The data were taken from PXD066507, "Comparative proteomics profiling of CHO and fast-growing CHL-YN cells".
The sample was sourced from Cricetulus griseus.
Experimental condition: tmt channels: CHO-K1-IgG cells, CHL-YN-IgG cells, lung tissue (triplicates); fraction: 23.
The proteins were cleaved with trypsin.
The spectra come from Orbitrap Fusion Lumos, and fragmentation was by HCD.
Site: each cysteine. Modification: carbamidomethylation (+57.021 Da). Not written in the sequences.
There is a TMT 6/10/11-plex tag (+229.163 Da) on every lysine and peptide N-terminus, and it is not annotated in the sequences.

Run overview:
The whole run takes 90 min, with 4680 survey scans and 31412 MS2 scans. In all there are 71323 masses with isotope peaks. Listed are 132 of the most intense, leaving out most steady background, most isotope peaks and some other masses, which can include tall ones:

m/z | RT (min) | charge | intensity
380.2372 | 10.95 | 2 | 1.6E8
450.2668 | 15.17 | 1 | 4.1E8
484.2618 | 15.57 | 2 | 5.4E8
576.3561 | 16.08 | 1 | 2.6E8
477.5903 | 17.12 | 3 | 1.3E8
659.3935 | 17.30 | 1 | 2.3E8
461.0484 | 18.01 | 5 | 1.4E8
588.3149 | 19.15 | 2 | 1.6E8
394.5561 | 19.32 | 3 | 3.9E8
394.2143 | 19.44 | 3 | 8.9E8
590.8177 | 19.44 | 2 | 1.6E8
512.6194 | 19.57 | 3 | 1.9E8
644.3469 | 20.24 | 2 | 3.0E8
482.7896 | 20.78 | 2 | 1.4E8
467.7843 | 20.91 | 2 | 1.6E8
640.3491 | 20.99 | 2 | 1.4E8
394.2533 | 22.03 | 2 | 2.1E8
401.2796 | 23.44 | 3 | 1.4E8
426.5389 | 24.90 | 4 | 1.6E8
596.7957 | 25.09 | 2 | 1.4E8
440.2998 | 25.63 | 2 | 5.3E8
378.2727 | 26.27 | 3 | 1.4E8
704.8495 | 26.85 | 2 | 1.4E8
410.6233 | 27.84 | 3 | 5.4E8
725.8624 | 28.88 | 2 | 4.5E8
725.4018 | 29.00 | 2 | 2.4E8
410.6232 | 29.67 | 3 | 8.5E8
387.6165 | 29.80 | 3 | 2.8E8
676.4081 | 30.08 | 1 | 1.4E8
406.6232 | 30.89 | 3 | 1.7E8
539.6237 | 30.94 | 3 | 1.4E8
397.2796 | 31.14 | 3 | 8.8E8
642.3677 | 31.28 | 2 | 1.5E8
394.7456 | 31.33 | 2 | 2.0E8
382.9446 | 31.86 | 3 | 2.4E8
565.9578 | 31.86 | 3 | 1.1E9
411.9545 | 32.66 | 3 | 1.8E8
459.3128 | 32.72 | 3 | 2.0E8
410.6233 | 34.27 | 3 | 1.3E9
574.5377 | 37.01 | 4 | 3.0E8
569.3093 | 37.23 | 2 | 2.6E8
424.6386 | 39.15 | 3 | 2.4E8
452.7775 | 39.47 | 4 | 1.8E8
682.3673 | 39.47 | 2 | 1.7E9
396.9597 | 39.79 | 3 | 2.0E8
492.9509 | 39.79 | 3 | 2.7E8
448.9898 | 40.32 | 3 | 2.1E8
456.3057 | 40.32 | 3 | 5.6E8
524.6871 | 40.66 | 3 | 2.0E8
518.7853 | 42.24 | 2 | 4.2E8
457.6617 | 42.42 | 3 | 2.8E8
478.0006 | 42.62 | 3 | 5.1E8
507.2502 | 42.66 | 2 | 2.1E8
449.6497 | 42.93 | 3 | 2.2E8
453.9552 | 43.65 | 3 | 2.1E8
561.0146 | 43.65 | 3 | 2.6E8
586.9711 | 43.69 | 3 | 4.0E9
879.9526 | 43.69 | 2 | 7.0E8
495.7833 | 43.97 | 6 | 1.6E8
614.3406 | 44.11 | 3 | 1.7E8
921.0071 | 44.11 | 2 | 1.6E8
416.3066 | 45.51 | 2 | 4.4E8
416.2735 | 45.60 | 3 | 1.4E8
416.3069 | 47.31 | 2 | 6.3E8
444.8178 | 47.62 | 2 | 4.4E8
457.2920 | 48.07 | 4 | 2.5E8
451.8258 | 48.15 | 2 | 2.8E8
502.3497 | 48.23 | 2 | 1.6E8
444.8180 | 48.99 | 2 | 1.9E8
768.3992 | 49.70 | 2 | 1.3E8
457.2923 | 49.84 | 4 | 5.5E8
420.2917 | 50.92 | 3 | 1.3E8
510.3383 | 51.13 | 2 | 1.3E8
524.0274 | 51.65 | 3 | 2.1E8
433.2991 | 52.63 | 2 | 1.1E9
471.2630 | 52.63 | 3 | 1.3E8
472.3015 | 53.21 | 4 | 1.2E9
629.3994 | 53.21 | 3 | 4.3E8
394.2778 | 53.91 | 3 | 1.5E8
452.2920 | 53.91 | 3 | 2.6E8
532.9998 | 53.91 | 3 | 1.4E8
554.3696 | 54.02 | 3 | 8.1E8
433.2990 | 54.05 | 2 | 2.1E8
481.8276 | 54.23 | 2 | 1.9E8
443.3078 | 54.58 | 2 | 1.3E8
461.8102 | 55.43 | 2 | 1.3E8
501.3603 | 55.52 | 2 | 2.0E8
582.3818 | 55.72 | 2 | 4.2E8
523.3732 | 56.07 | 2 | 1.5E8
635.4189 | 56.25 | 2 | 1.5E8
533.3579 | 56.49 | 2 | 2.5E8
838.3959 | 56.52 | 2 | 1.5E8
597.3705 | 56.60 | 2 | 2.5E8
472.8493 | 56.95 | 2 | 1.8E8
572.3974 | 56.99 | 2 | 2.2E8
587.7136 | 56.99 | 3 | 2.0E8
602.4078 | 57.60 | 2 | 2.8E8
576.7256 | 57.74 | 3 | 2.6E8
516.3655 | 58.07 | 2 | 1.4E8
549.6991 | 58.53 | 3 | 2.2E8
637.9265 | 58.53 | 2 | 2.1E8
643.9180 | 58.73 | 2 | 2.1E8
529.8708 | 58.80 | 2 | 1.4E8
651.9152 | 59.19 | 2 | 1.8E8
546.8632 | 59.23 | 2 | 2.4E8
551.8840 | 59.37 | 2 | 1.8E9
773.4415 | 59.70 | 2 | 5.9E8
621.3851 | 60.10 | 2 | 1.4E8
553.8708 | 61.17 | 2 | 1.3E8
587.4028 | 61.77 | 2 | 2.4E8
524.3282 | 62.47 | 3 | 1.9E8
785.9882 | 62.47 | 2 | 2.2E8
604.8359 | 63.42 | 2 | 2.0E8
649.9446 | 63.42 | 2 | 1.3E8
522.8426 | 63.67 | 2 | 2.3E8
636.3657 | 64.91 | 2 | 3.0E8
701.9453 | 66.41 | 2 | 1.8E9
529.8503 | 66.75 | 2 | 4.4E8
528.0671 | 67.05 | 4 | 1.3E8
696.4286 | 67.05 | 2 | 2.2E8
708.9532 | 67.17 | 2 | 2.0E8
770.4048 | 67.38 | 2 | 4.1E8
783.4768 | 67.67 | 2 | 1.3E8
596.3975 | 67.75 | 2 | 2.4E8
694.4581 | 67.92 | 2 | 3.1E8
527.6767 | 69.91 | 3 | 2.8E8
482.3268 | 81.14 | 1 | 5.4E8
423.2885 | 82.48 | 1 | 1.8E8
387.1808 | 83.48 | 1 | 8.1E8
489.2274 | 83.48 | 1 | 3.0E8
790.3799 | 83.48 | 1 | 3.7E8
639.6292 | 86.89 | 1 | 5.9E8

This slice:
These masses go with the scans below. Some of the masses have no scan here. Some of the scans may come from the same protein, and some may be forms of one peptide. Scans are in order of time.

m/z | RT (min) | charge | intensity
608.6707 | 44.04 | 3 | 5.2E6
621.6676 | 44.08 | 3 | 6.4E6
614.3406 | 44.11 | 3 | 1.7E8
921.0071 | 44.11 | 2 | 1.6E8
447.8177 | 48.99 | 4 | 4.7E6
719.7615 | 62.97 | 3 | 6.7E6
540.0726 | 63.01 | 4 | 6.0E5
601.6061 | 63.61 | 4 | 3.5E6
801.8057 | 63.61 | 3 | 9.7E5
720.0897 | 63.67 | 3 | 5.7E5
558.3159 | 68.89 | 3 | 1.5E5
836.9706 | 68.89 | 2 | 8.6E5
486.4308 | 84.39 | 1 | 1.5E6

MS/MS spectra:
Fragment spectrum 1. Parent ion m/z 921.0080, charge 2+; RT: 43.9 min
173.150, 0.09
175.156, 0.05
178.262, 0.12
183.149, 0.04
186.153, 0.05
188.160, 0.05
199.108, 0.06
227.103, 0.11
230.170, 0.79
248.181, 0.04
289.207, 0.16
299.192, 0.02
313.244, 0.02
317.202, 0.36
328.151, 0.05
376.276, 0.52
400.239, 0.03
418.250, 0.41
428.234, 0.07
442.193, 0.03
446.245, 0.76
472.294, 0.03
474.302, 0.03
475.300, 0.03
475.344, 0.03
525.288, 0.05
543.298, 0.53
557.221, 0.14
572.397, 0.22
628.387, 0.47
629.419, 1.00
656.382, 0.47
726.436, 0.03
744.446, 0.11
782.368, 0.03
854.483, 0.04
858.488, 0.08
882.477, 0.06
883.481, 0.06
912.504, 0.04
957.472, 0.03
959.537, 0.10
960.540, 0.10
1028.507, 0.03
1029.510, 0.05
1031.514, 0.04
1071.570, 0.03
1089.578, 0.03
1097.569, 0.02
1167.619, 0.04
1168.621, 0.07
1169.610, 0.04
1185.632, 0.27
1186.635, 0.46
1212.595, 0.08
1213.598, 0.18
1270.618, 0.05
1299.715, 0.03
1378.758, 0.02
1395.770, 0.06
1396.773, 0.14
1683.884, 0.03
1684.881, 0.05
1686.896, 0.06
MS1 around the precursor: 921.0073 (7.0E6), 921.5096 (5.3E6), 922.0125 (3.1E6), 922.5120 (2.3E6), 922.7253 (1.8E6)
Assignment: SEPIPETNDGPVK
Chance of being right: 99%
Ion assignments:
376.276 y(1)
475.344 y(2)
572.397 y(3)
629.419 y(4)
744.446 y(5)
858.488 y(6)
959.537 y(7)
1185.632 y(9)
1395.770 y(11)
317.202 b(1)
446.245 b(2)
543.298 b(3)
656.382 b(4)
882.477 b(6)
1097.569 b(8)
1212.595 b(9)
726.436 y(5)-18
1167.619 y(9)-18
428.234 b(2)-18
525.288 b(3)-18
289.207 a(1)
418.250 a(2)
628.387 a(4)
854.483 a(6)
199.108 internal-EP-28
227.103 internal-EP
328.151 internal-PET
442.193 internal-PETN
557.221 internal-PETND
230.170 whole tag
883.481 b(6) iso1
960.540 y(7) iso1

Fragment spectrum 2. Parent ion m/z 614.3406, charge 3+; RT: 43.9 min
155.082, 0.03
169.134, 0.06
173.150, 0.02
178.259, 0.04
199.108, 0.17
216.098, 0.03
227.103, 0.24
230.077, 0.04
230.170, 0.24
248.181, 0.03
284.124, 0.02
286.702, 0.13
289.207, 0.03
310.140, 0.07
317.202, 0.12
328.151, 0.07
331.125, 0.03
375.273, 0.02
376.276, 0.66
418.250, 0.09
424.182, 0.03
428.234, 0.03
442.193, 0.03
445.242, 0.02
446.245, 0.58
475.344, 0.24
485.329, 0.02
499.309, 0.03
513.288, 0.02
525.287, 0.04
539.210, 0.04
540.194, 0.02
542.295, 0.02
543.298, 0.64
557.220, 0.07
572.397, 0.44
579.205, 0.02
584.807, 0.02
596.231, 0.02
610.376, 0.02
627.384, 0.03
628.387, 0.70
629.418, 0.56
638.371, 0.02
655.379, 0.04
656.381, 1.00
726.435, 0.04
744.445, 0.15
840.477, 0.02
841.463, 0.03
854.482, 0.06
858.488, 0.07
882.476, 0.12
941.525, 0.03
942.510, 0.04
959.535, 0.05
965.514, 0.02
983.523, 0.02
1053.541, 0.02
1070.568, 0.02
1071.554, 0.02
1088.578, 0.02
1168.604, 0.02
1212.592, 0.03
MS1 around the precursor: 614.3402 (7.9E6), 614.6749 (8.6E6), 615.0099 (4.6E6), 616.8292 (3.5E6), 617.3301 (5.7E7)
The same neutral mass as scan 1, at another charge and at about the same time. Recurring here: that scan's b(9), y(1), y(2), y(3), y(4), y(5), y(6) and y(7).
Assignment: SEPIPETNDGPVK
Chance of being right: 99%
Ion assignments:
376.276 y(1)
475.344 y(2)
572.397 y(3)
286.702 y(3)(2+)
629.418 y(4)
744.445 y(5)
858.488 y(6)
959.535 y(7)
1088.578 y(8)
317.202 b(1)
446.245 b(2)
543.298 b(3)
656.381 b(4)
882.476 b(6)
983.523 b(7)
1212.592 b(9)
726.435 y(5)-18
840.477 y(6)-18
841.463 y(6)-17
941.525 y(7)-18
942.510 y(7)-17
1070.568 y(8)-18
1071.554 y(8)-17
1168.604 y(9)-17
584.807 y(9)-17(2+)
428.234 b(2)-18
525.287 b(3)-18
638.371 b(4)-18
965.514 b(7)-18
289.207 a(1)
418.250 a(2)
628.387 a(4)
854.482 a(6)
155.082 internal-GP
199.108 internal-EP-28
216.098 internal-TN
227.103 internal-EP
230.077 internal-ND
310.140 internal-PET-18
328.151 internal-PET
331.125 internal-TND
442.193 internal-PETN
557.220 internal-PETND
230.170 whole tag

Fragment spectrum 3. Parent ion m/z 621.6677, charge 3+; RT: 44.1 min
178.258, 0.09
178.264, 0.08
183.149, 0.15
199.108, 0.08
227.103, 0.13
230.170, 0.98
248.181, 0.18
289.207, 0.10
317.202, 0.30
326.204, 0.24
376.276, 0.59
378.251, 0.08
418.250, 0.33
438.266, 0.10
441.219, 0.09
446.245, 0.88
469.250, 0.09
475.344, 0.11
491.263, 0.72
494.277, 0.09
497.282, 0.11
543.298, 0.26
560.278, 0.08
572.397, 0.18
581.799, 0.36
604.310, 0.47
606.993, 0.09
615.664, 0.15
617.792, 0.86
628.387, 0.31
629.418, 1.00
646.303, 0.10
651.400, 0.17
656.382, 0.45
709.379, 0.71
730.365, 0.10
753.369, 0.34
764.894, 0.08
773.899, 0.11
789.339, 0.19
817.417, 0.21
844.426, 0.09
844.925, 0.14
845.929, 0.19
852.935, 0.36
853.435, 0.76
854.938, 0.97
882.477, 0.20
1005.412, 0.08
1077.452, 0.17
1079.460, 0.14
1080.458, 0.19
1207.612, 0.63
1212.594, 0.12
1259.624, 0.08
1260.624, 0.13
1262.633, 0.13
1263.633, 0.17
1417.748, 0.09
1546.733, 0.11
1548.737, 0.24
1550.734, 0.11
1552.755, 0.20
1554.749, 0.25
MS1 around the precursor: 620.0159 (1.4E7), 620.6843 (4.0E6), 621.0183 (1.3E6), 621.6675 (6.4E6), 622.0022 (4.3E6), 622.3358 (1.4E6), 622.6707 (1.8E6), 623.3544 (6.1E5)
Assignment: no confident match

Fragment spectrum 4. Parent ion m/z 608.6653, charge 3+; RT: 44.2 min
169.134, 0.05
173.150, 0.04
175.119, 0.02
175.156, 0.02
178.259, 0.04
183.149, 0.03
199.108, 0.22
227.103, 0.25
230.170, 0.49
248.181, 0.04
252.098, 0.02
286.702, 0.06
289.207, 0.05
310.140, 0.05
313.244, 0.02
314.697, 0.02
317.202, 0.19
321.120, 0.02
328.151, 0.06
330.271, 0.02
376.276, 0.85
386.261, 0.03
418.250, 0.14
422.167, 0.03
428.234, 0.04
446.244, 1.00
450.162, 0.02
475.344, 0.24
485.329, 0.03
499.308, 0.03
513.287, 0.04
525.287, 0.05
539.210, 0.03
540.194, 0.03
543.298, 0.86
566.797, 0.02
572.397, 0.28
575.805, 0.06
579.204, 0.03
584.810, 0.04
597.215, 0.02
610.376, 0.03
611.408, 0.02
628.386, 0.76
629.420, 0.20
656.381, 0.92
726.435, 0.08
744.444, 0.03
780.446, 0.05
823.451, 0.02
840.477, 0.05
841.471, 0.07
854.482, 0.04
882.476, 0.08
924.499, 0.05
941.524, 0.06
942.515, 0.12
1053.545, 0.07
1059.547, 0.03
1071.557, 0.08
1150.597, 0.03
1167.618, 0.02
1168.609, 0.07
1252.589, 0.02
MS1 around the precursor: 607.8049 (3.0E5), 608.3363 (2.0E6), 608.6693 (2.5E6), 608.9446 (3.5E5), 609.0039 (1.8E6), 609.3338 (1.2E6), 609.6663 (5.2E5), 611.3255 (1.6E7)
Against scan 2, this peptide measures about 17.03 Da lighter. Recurring here: scan 2's b(4), b(6), y(1), y(2), y(3), y(3)(2+), y(4) and y(5). Shifted by that mass: that scan's y(7) to 942.515, y(8) to 1071.557.
Assignment: SEPIPETN(-17.03)DGPVK
Chance of being right: 75%
Ion assignments:
376.276 y(1)
475.344 y(2)
572.397 y(3)
286.702 y(3)(2+)
629.420 y(4)
744.444 y(5)
942.515 y(7)
1071.557 y(8)
1168.609 y(9)
584.810 y(9)(2+)
317.202 b(1)
446.244 b(2)
543.298 b(3)
656.381 b(4)
882.476 b(6)
1252.589 b(10)
611.408 y(4)-18
726.435 y(5)-18
823.451 y(6)-18
924.499 y(7)-18
1053.545 y(8)-18
1150.597 y(9)-18
575.805 y(9)-18(2+)
428.234 b(2)-18
525.287 b(3)-18
289.207 a(1)
418.250 a(2)
628.386 a(4)
854.482 a(6)
199.108 internal-EP-28
227.103 internal-EP
310.140 internal-PET-18
328.151 internal-PET
540.194 internal-PETN(-17.03)D
597.215 internal-PETN(-17.03)DG
230.170 whole tag

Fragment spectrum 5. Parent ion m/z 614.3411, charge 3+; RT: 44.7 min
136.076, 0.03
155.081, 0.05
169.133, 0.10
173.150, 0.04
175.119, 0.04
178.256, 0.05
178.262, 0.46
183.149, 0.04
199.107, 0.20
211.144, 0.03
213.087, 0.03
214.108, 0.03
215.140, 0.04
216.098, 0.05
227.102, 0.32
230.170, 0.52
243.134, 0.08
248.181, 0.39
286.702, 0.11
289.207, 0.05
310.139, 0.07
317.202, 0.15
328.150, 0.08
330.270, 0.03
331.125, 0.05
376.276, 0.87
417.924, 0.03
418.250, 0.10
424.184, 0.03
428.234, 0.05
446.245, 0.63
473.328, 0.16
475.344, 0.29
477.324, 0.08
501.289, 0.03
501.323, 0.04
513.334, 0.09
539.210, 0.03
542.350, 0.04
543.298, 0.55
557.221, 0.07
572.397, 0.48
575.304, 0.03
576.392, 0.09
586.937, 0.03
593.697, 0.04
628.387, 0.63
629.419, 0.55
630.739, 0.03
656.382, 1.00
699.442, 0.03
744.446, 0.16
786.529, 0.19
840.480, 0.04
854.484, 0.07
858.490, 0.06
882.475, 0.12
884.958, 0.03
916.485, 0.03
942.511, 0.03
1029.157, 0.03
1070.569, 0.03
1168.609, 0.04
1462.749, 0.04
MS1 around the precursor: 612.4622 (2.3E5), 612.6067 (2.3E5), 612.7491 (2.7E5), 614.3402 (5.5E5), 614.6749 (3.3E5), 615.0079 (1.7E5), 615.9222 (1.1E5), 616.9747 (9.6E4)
The same neutral mass as scan 1, at another charge. The peaks in common include scan 1's b(4), b(6), y(1), y(2), y(3), y(4), y(5) and y(6).
Assignment: SEPIPETNDGPVK
Chance of being right: 99%
Ion assignments:
376.276 y(1)
475.344 y(2)
572.397 y(3)
286.702 y(3)(2+)
629.419 y(4)
744.446 y(5)
858.490 y(6)
317.202 b(1)
446.245 b(2)
543.298 b(3)
656.382 b(4)
882.475 b(6)
840.480 y(6)-18
942.511 y(7)-17
1070.569 y(8)-18
1168.609 y(9)-17
428.234 b(2)-18
289.207 a(1)
418.250 a(2)
628.387 a(4)
854.484 a(6)
155.081 internal-GP
183.149 internal-PI-28
199.107 internal-EP-28
211.144 internal-PI
216.098 internal-TN
227.102 internal-EP
310.139 internal-PET-18
328.150 internal-PET
331.125 internal-TND
557.221 internal-PETND
230.170 whole tag

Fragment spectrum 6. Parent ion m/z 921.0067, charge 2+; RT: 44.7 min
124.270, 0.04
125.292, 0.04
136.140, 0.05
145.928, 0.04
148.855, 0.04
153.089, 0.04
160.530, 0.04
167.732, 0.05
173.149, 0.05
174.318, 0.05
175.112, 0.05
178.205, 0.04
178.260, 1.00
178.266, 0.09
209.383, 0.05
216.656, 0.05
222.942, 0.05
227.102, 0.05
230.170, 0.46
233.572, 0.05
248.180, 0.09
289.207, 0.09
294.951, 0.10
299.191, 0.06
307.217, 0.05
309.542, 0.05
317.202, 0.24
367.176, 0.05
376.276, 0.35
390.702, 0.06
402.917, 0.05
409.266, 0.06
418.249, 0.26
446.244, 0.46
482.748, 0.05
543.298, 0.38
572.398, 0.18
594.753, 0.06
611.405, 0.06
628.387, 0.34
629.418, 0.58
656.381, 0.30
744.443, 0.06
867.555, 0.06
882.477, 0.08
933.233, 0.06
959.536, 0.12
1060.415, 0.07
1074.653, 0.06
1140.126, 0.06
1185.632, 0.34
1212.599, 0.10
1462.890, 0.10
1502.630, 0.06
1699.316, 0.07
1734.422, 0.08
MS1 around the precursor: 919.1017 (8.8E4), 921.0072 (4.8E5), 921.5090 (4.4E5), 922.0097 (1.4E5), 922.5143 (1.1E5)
The same neutral mass as scan 2, at another charge. Shared peaks include scan 2's b(4), b(6), b(9), y(1), y(3), y(4), y(5) and y(7).
Assignment: SEPIPETNDGPVK
Chance of being right: 99%
Ion assignments:
376.276 y(1)
572.398 y(3)
629.418 y(4)
744.443 y(5)
959.536 y(7)
1185.632 y(9)
317.202 b(1)
446.244 b(2)
543.298 b(3)
656.381 b(4)
882.477 b(6)
1212.599 b(9)
611.405 y(4)-18
289.207 a(1)
418.249 a(2)
628.387 a(4)
227.102 internal-EP
230.170 whole tag

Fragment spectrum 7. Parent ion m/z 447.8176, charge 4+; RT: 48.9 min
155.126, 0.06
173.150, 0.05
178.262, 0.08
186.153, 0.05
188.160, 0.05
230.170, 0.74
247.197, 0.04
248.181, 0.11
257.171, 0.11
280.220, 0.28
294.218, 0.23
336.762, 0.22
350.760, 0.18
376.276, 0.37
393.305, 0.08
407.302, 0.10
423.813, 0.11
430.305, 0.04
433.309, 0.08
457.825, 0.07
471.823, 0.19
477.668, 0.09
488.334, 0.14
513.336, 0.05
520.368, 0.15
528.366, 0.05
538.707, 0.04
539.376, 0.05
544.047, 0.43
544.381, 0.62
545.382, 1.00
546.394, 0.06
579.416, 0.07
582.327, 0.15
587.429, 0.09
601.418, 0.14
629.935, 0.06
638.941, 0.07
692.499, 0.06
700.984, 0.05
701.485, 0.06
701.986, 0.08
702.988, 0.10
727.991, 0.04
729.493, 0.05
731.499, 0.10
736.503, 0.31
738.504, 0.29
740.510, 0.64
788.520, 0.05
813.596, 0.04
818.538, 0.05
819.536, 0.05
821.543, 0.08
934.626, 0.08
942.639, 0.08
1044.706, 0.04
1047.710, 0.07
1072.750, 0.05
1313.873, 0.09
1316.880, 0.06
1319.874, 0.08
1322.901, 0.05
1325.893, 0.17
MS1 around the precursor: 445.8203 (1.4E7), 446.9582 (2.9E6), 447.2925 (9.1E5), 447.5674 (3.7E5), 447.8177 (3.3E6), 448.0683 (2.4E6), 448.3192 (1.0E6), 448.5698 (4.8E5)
Assignment: KIIELKK
Chance of being right: 45%
Could also be: KLLELKK - 45%; KILELKK - 10%
Mass alone cannot separate the I and L versions.
Ion assignments under the best match:
376.276 y(1)
423.813 y(3)(2+)
488.334 y(4)(2+)
601.418 y(6)(2+)
587.429 b(1)
294.218 b(1)(2+)
350.760 b(2)(2+)
813.596 b(3)
407.302 b(3)(2+)
942.639 b(4)
471.823 b(4)(2+)
528.366 b(5)(2+)
230.170 whole tag

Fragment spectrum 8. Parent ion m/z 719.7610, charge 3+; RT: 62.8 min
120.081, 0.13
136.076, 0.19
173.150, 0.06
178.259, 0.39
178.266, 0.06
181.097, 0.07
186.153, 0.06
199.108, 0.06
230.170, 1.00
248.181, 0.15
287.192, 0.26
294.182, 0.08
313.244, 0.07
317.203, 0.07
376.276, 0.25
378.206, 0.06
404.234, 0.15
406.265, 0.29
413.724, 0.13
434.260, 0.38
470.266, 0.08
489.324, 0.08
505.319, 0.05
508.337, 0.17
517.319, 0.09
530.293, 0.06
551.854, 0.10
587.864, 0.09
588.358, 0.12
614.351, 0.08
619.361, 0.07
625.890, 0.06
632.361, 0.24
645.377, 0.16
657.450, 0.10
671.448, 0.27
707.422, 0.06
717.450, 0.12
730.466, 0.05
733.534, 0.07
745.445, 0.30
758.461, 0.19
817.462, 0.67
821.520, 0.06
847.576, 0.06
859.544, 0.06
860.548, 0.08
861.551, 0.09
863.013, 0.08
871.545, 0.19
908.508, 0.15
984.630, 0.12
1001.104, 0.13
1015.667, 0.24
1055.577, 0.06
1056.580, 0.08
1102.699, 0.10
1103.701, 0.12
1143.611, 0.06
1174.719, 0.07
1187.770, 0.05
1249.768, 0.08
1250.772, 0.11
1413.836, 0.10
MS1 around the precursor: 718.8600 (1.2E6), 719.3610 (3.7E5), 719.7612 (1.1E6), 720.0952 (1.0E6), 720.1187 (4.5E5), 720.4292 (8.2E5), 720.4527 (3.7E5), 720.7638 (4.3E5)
Assignment: GFPTIYFSPANKK
Chance of being right: 99%
Ion assignments:
376.276 y(1)
733.534 y(2)
847.576 y(3)
1015.667 y(5)
508.337 y(5)(2+)
1102.699 y(6)
551.854 y(6)(2+)
1249.768 y(7)
287.192 b(1)
434.260 b(2)
632.361 b(4)
745.445 b(5)
908.508 b(6)
1055.577 b(7)
614.351 b(4)-18
406.265 a(2)
717.450 a(5)
378.206 internal-TIY
120.081 imm. F
136.076 imm. Y
230.170 whole tag
1103.701 y(6) iso1
1250.772 y(7) iso1
Probably mixed in: SSIAGLLLKPTNEK [z=3] - b(2) 404.234, y(2) 505.319, b(3) 517.319, b(4) 588.358, y(3) 619.361, b(5) 645.377, b(6) 758.461, y(5) 817.462, b(7) 871.545, b(8) 984.630, y(6) 1174.719

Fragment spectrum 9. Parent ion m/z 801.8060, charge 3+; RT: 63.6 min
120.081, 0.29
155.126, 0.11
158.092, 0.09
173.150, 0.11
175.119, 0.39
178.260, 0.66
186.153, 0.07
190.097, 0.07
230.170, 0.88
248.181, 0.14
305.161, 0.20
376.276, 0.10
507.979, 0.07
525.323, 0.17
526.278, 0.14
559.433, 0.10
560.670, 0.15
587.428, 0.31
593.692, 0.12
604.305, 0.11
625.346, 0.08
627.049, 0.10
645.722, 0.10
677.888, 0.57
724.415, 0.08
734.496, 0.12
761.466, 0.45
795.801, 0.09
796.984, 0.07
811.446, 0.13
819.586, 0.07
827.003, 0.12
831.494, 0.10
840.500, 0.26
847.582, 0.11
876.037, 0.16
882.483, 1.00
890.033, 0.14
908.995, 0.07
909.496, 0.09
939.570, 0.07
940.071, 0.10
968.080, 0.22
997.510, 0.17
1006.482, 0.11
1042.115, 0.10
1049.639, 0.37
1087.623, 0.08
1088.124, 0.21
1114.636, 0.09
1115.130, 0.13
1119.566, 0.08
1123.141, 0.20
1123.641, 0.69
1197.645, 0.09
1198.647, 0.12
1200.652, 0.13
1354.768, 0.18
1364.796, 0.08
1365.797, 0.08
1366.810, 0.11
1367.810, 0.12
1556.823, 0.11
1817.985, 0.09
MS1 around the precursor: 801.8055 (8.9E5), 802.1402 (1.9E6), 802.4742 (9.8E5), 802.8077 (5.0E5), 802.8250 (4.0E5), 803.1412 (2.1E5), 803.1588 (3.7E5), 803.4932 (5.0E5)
Assignment: KFISDKDASVVGFFR
Chance of being right: 99%
Ion assignments:
175.119 y(1)
526.278 y(4)
625.346 y(5)
724.415 y(6)
811.446 y(7)
882.483 y(8)
997.510 y(9)
1354.768 y(10)
677.888 y(10)(2+)
1556.823 y(12)
908.995 y(14)(2+)
587.428 b(1)
734.496 b(2)
847.582 b(3)
1049.639 b(5)
525.323 b(5)(2+)
761.466 b(7)(2+)
796.984 b(8)(2+)
840.500 b(9)(2+)
890.033 b(10)(2+)
939.570 b(11)(2+)
968.080 b(12)(2+)
158.092 y(1)-17
305.161 y(2)-17
831.494 b(9)-18(2+)
559.433 a(1)
819.586 a(3)
795.801 p-18(3+)
120.081 imm. F
230.170 whole tag
909.496 y(14)(2+) iso1
940.071 b(11)(2+) iso1

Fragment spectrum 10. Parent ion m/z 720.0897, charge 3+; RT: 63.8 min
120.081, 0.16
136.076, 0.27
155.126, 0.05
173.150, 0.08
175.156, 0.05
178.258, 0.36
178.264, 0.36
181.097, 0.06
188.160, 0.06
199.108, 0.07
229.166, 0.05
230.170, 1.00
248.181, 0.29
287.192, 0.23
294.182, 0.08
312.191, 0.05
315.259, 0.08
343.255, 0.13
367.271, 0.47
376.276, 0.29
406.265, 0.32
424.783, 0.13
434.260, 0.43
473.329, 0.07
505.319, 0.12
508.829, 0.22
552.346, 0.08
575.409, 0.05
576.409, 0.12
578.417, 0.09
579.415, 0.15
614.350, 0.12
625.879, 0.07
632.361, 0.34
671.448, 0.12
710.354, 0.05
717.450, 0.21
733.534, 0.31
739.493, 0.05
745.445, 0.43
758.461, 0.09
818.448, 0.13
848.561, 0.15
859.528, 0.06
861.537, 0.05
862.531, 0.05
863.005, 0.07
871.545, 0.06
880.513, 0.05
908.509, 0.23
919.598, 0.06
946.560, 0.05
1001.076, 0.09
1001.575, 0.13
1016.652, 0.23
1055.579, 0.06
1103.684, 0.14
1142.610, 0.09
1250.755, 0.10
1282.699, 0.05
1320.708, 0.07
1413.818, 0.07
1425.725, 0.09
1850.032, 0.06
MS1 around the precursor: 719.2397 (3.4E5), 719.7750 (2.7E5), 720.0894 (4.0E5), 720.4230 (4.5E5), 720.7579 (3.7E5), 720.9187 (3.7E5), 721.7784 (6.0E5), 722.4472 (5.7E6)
Relative to scan 8, this peptide measures about 0.99 Da heavier. Recurring here: scan 8's b(1), b(2), b(4), b(5), b(6), b(7), y(1) and y(2). Shifted by that mass, divided by the ion's charge: that scan's y(3) to 848.561, y(5) to 1016.652, y(5)(2+) to 508.829, y(6) to 1103.684, y(6)(2+) to 552.346.
Assignment: GFPTIYFSPAN(+0.98)KK
Chance of being right: 99%
Ion assignments:
376.276 y(1)
733.534 y(2)
367.271 y(2)(2+)
848.561 y(3)
424.783 y(3)(2+)
919.598 y(4)
1016.652 y(5)
508.829 y(5)(2+)
1103.684 y(6)
552.346 y(6)(2+)
1250.755 y(7)
625.879 y(7)(2+)
1413.818 y(8)
863.005 y(11)(2+)
287.192 b(1)
434.260 b(2)
632.361 b(4)
745.445 b(5)
908.509 b(6)
1055.579 b(7)
1142.610 b(8)
1425.725 b(11)
614.350 b(4)-18
406.265 a(2)
717.450 a(5)
880.513 a(6)
181.097 internal-PT-18
199.108 internal-PT
294.182 internal-PTI-18
312.191 internal-PTI
120.081 imm. F
136.076 imm. Y
230.170 whole tag

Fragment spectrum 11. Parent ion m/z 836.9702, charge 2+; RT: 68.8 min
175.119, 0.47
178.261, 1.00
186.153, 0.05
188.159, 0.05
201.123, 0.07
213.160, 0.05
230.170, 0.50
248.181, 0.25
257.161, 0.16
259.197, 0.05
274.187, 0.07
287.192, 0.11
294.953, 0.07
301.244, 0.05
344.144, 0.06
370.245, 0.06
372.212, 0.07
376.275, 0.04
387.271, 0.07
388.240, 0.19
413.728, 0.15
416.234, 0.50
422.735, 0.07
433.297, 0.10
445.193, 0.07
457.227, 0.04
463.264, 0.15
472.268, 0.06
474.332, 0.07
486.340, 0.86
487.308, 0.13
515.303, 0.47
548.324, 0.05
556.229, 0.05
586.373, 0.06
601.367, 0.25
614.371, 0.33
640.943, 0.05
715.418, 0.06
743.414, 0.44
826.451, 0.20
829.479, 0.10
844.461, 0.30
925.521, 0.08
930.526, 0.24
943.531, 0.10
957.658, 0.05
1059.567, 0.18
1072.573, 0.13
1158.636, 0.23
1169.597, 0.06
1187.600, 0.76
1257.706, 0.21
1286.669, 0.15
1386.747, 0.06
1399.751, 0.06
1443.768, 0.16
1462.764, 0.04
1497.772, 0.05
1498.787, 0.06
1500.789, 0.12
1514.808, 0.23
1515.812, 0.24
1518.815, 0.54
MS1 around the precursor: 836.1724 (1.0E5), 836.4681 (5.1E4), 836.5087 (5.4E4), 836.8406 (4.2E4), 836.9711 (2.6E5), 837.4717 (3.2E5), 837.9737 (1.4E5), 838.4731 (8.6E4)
Assignment: GEVVETVEDVIVR
Chance of being right: 99%
Ion assignments:
175.119 y(1)
274.187 y(2)
387.271 y(3)
486.340 y(4)
601.367 y(5)
829.479 y(7)
930.526 y(8)
1059.567 y(9)
1158.636 y(10)
1257.706 y(11)
1386.747 y(12)
287.192 b(1)
416.234 b(2)
515.303 b(3)
614.371 b(4)
743.414 b(5)
844.461 b(6)
943.531 b(7)
1072.573 b(8)
1187.600 b(9)
1286.669 b(10)
1399.751 b(11)
257.161 y(2)-17
370.245 y(3)-17
826.451 b(6)-18
925.521 b(7)-18
1169.597 b(9)-18
259.197 a(1)
388.240 a(2)
487.308 a(3)
586.373 a(4)
715.418 a(5)
201.123 internal-TV
213.160 internal-VI
344.144 internal-VED
445.193 internal-TVED
457.227 internal-EVVE
230.170 whole tag

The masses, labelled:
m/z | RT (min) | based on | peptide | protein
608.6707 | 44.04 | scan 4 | SEPIPETN(-17.03)DGPVK (uncertain) | Protein disulfide-isomerase (A0A8C2LPG3), if the peptide is right
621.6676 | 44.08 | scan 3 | unlabelled | -
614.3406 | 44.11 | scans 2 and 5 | SEPIPETNDGPVK | Protein disulfide-isomerase (A0A8C2LPG3)
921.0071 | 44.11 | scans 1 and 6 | SEPIPETNDGPVK | Protein disulfide-isomerase (A0A8C2LPG3)
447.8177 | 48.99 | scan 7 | KIIELKK (I or L uncertain) | Cct6a
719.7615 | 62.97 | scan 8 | GFPTIYFSPANKK | Protein disulfide-isomerase (A0A8C2LPG3)
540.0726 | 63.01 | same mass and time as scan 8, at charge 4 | GFPTIYFSPANKK | Protein disulfide-isomerase (A0A8C2LPG3)
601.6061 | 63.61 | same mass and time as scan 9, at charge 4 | KFISDKDASVVGFFR | Protein disulfide-isomerase (A0A8C2LPG3)
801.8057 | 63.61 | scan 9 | KFISDKDASVVGFFR | Protein disulfide-isomerase (A0A8C2LPG3)
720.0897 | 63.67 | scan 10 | GFPTIYFSPAN(+0.98)KK | Protein disulfide-isomerase (A0A8C2LPG3)
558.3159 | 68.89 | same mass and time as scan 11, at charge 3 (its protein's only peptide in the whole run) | GEVVETVEDVIVR | Bromodomain-containing protein 8 (G3HEZ9) (rests on one peptide)
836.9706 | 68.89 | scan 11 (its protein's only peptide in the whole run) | GEVVETVEDVIVR | Bromodomain-containing protein 8 (G3HEZ9) (rests on one peptide)
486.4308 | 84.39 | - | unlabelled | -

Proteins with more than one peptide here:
- Scans 1, 2, 5, 6, 8, 9 and 10: 3 peptides of Protein disulfide-isomerase (A0A8C2LPG3). These scans cover residues 147-161, 367-379 and 449-461 of its 505 residues. Scan 4 may belong here too.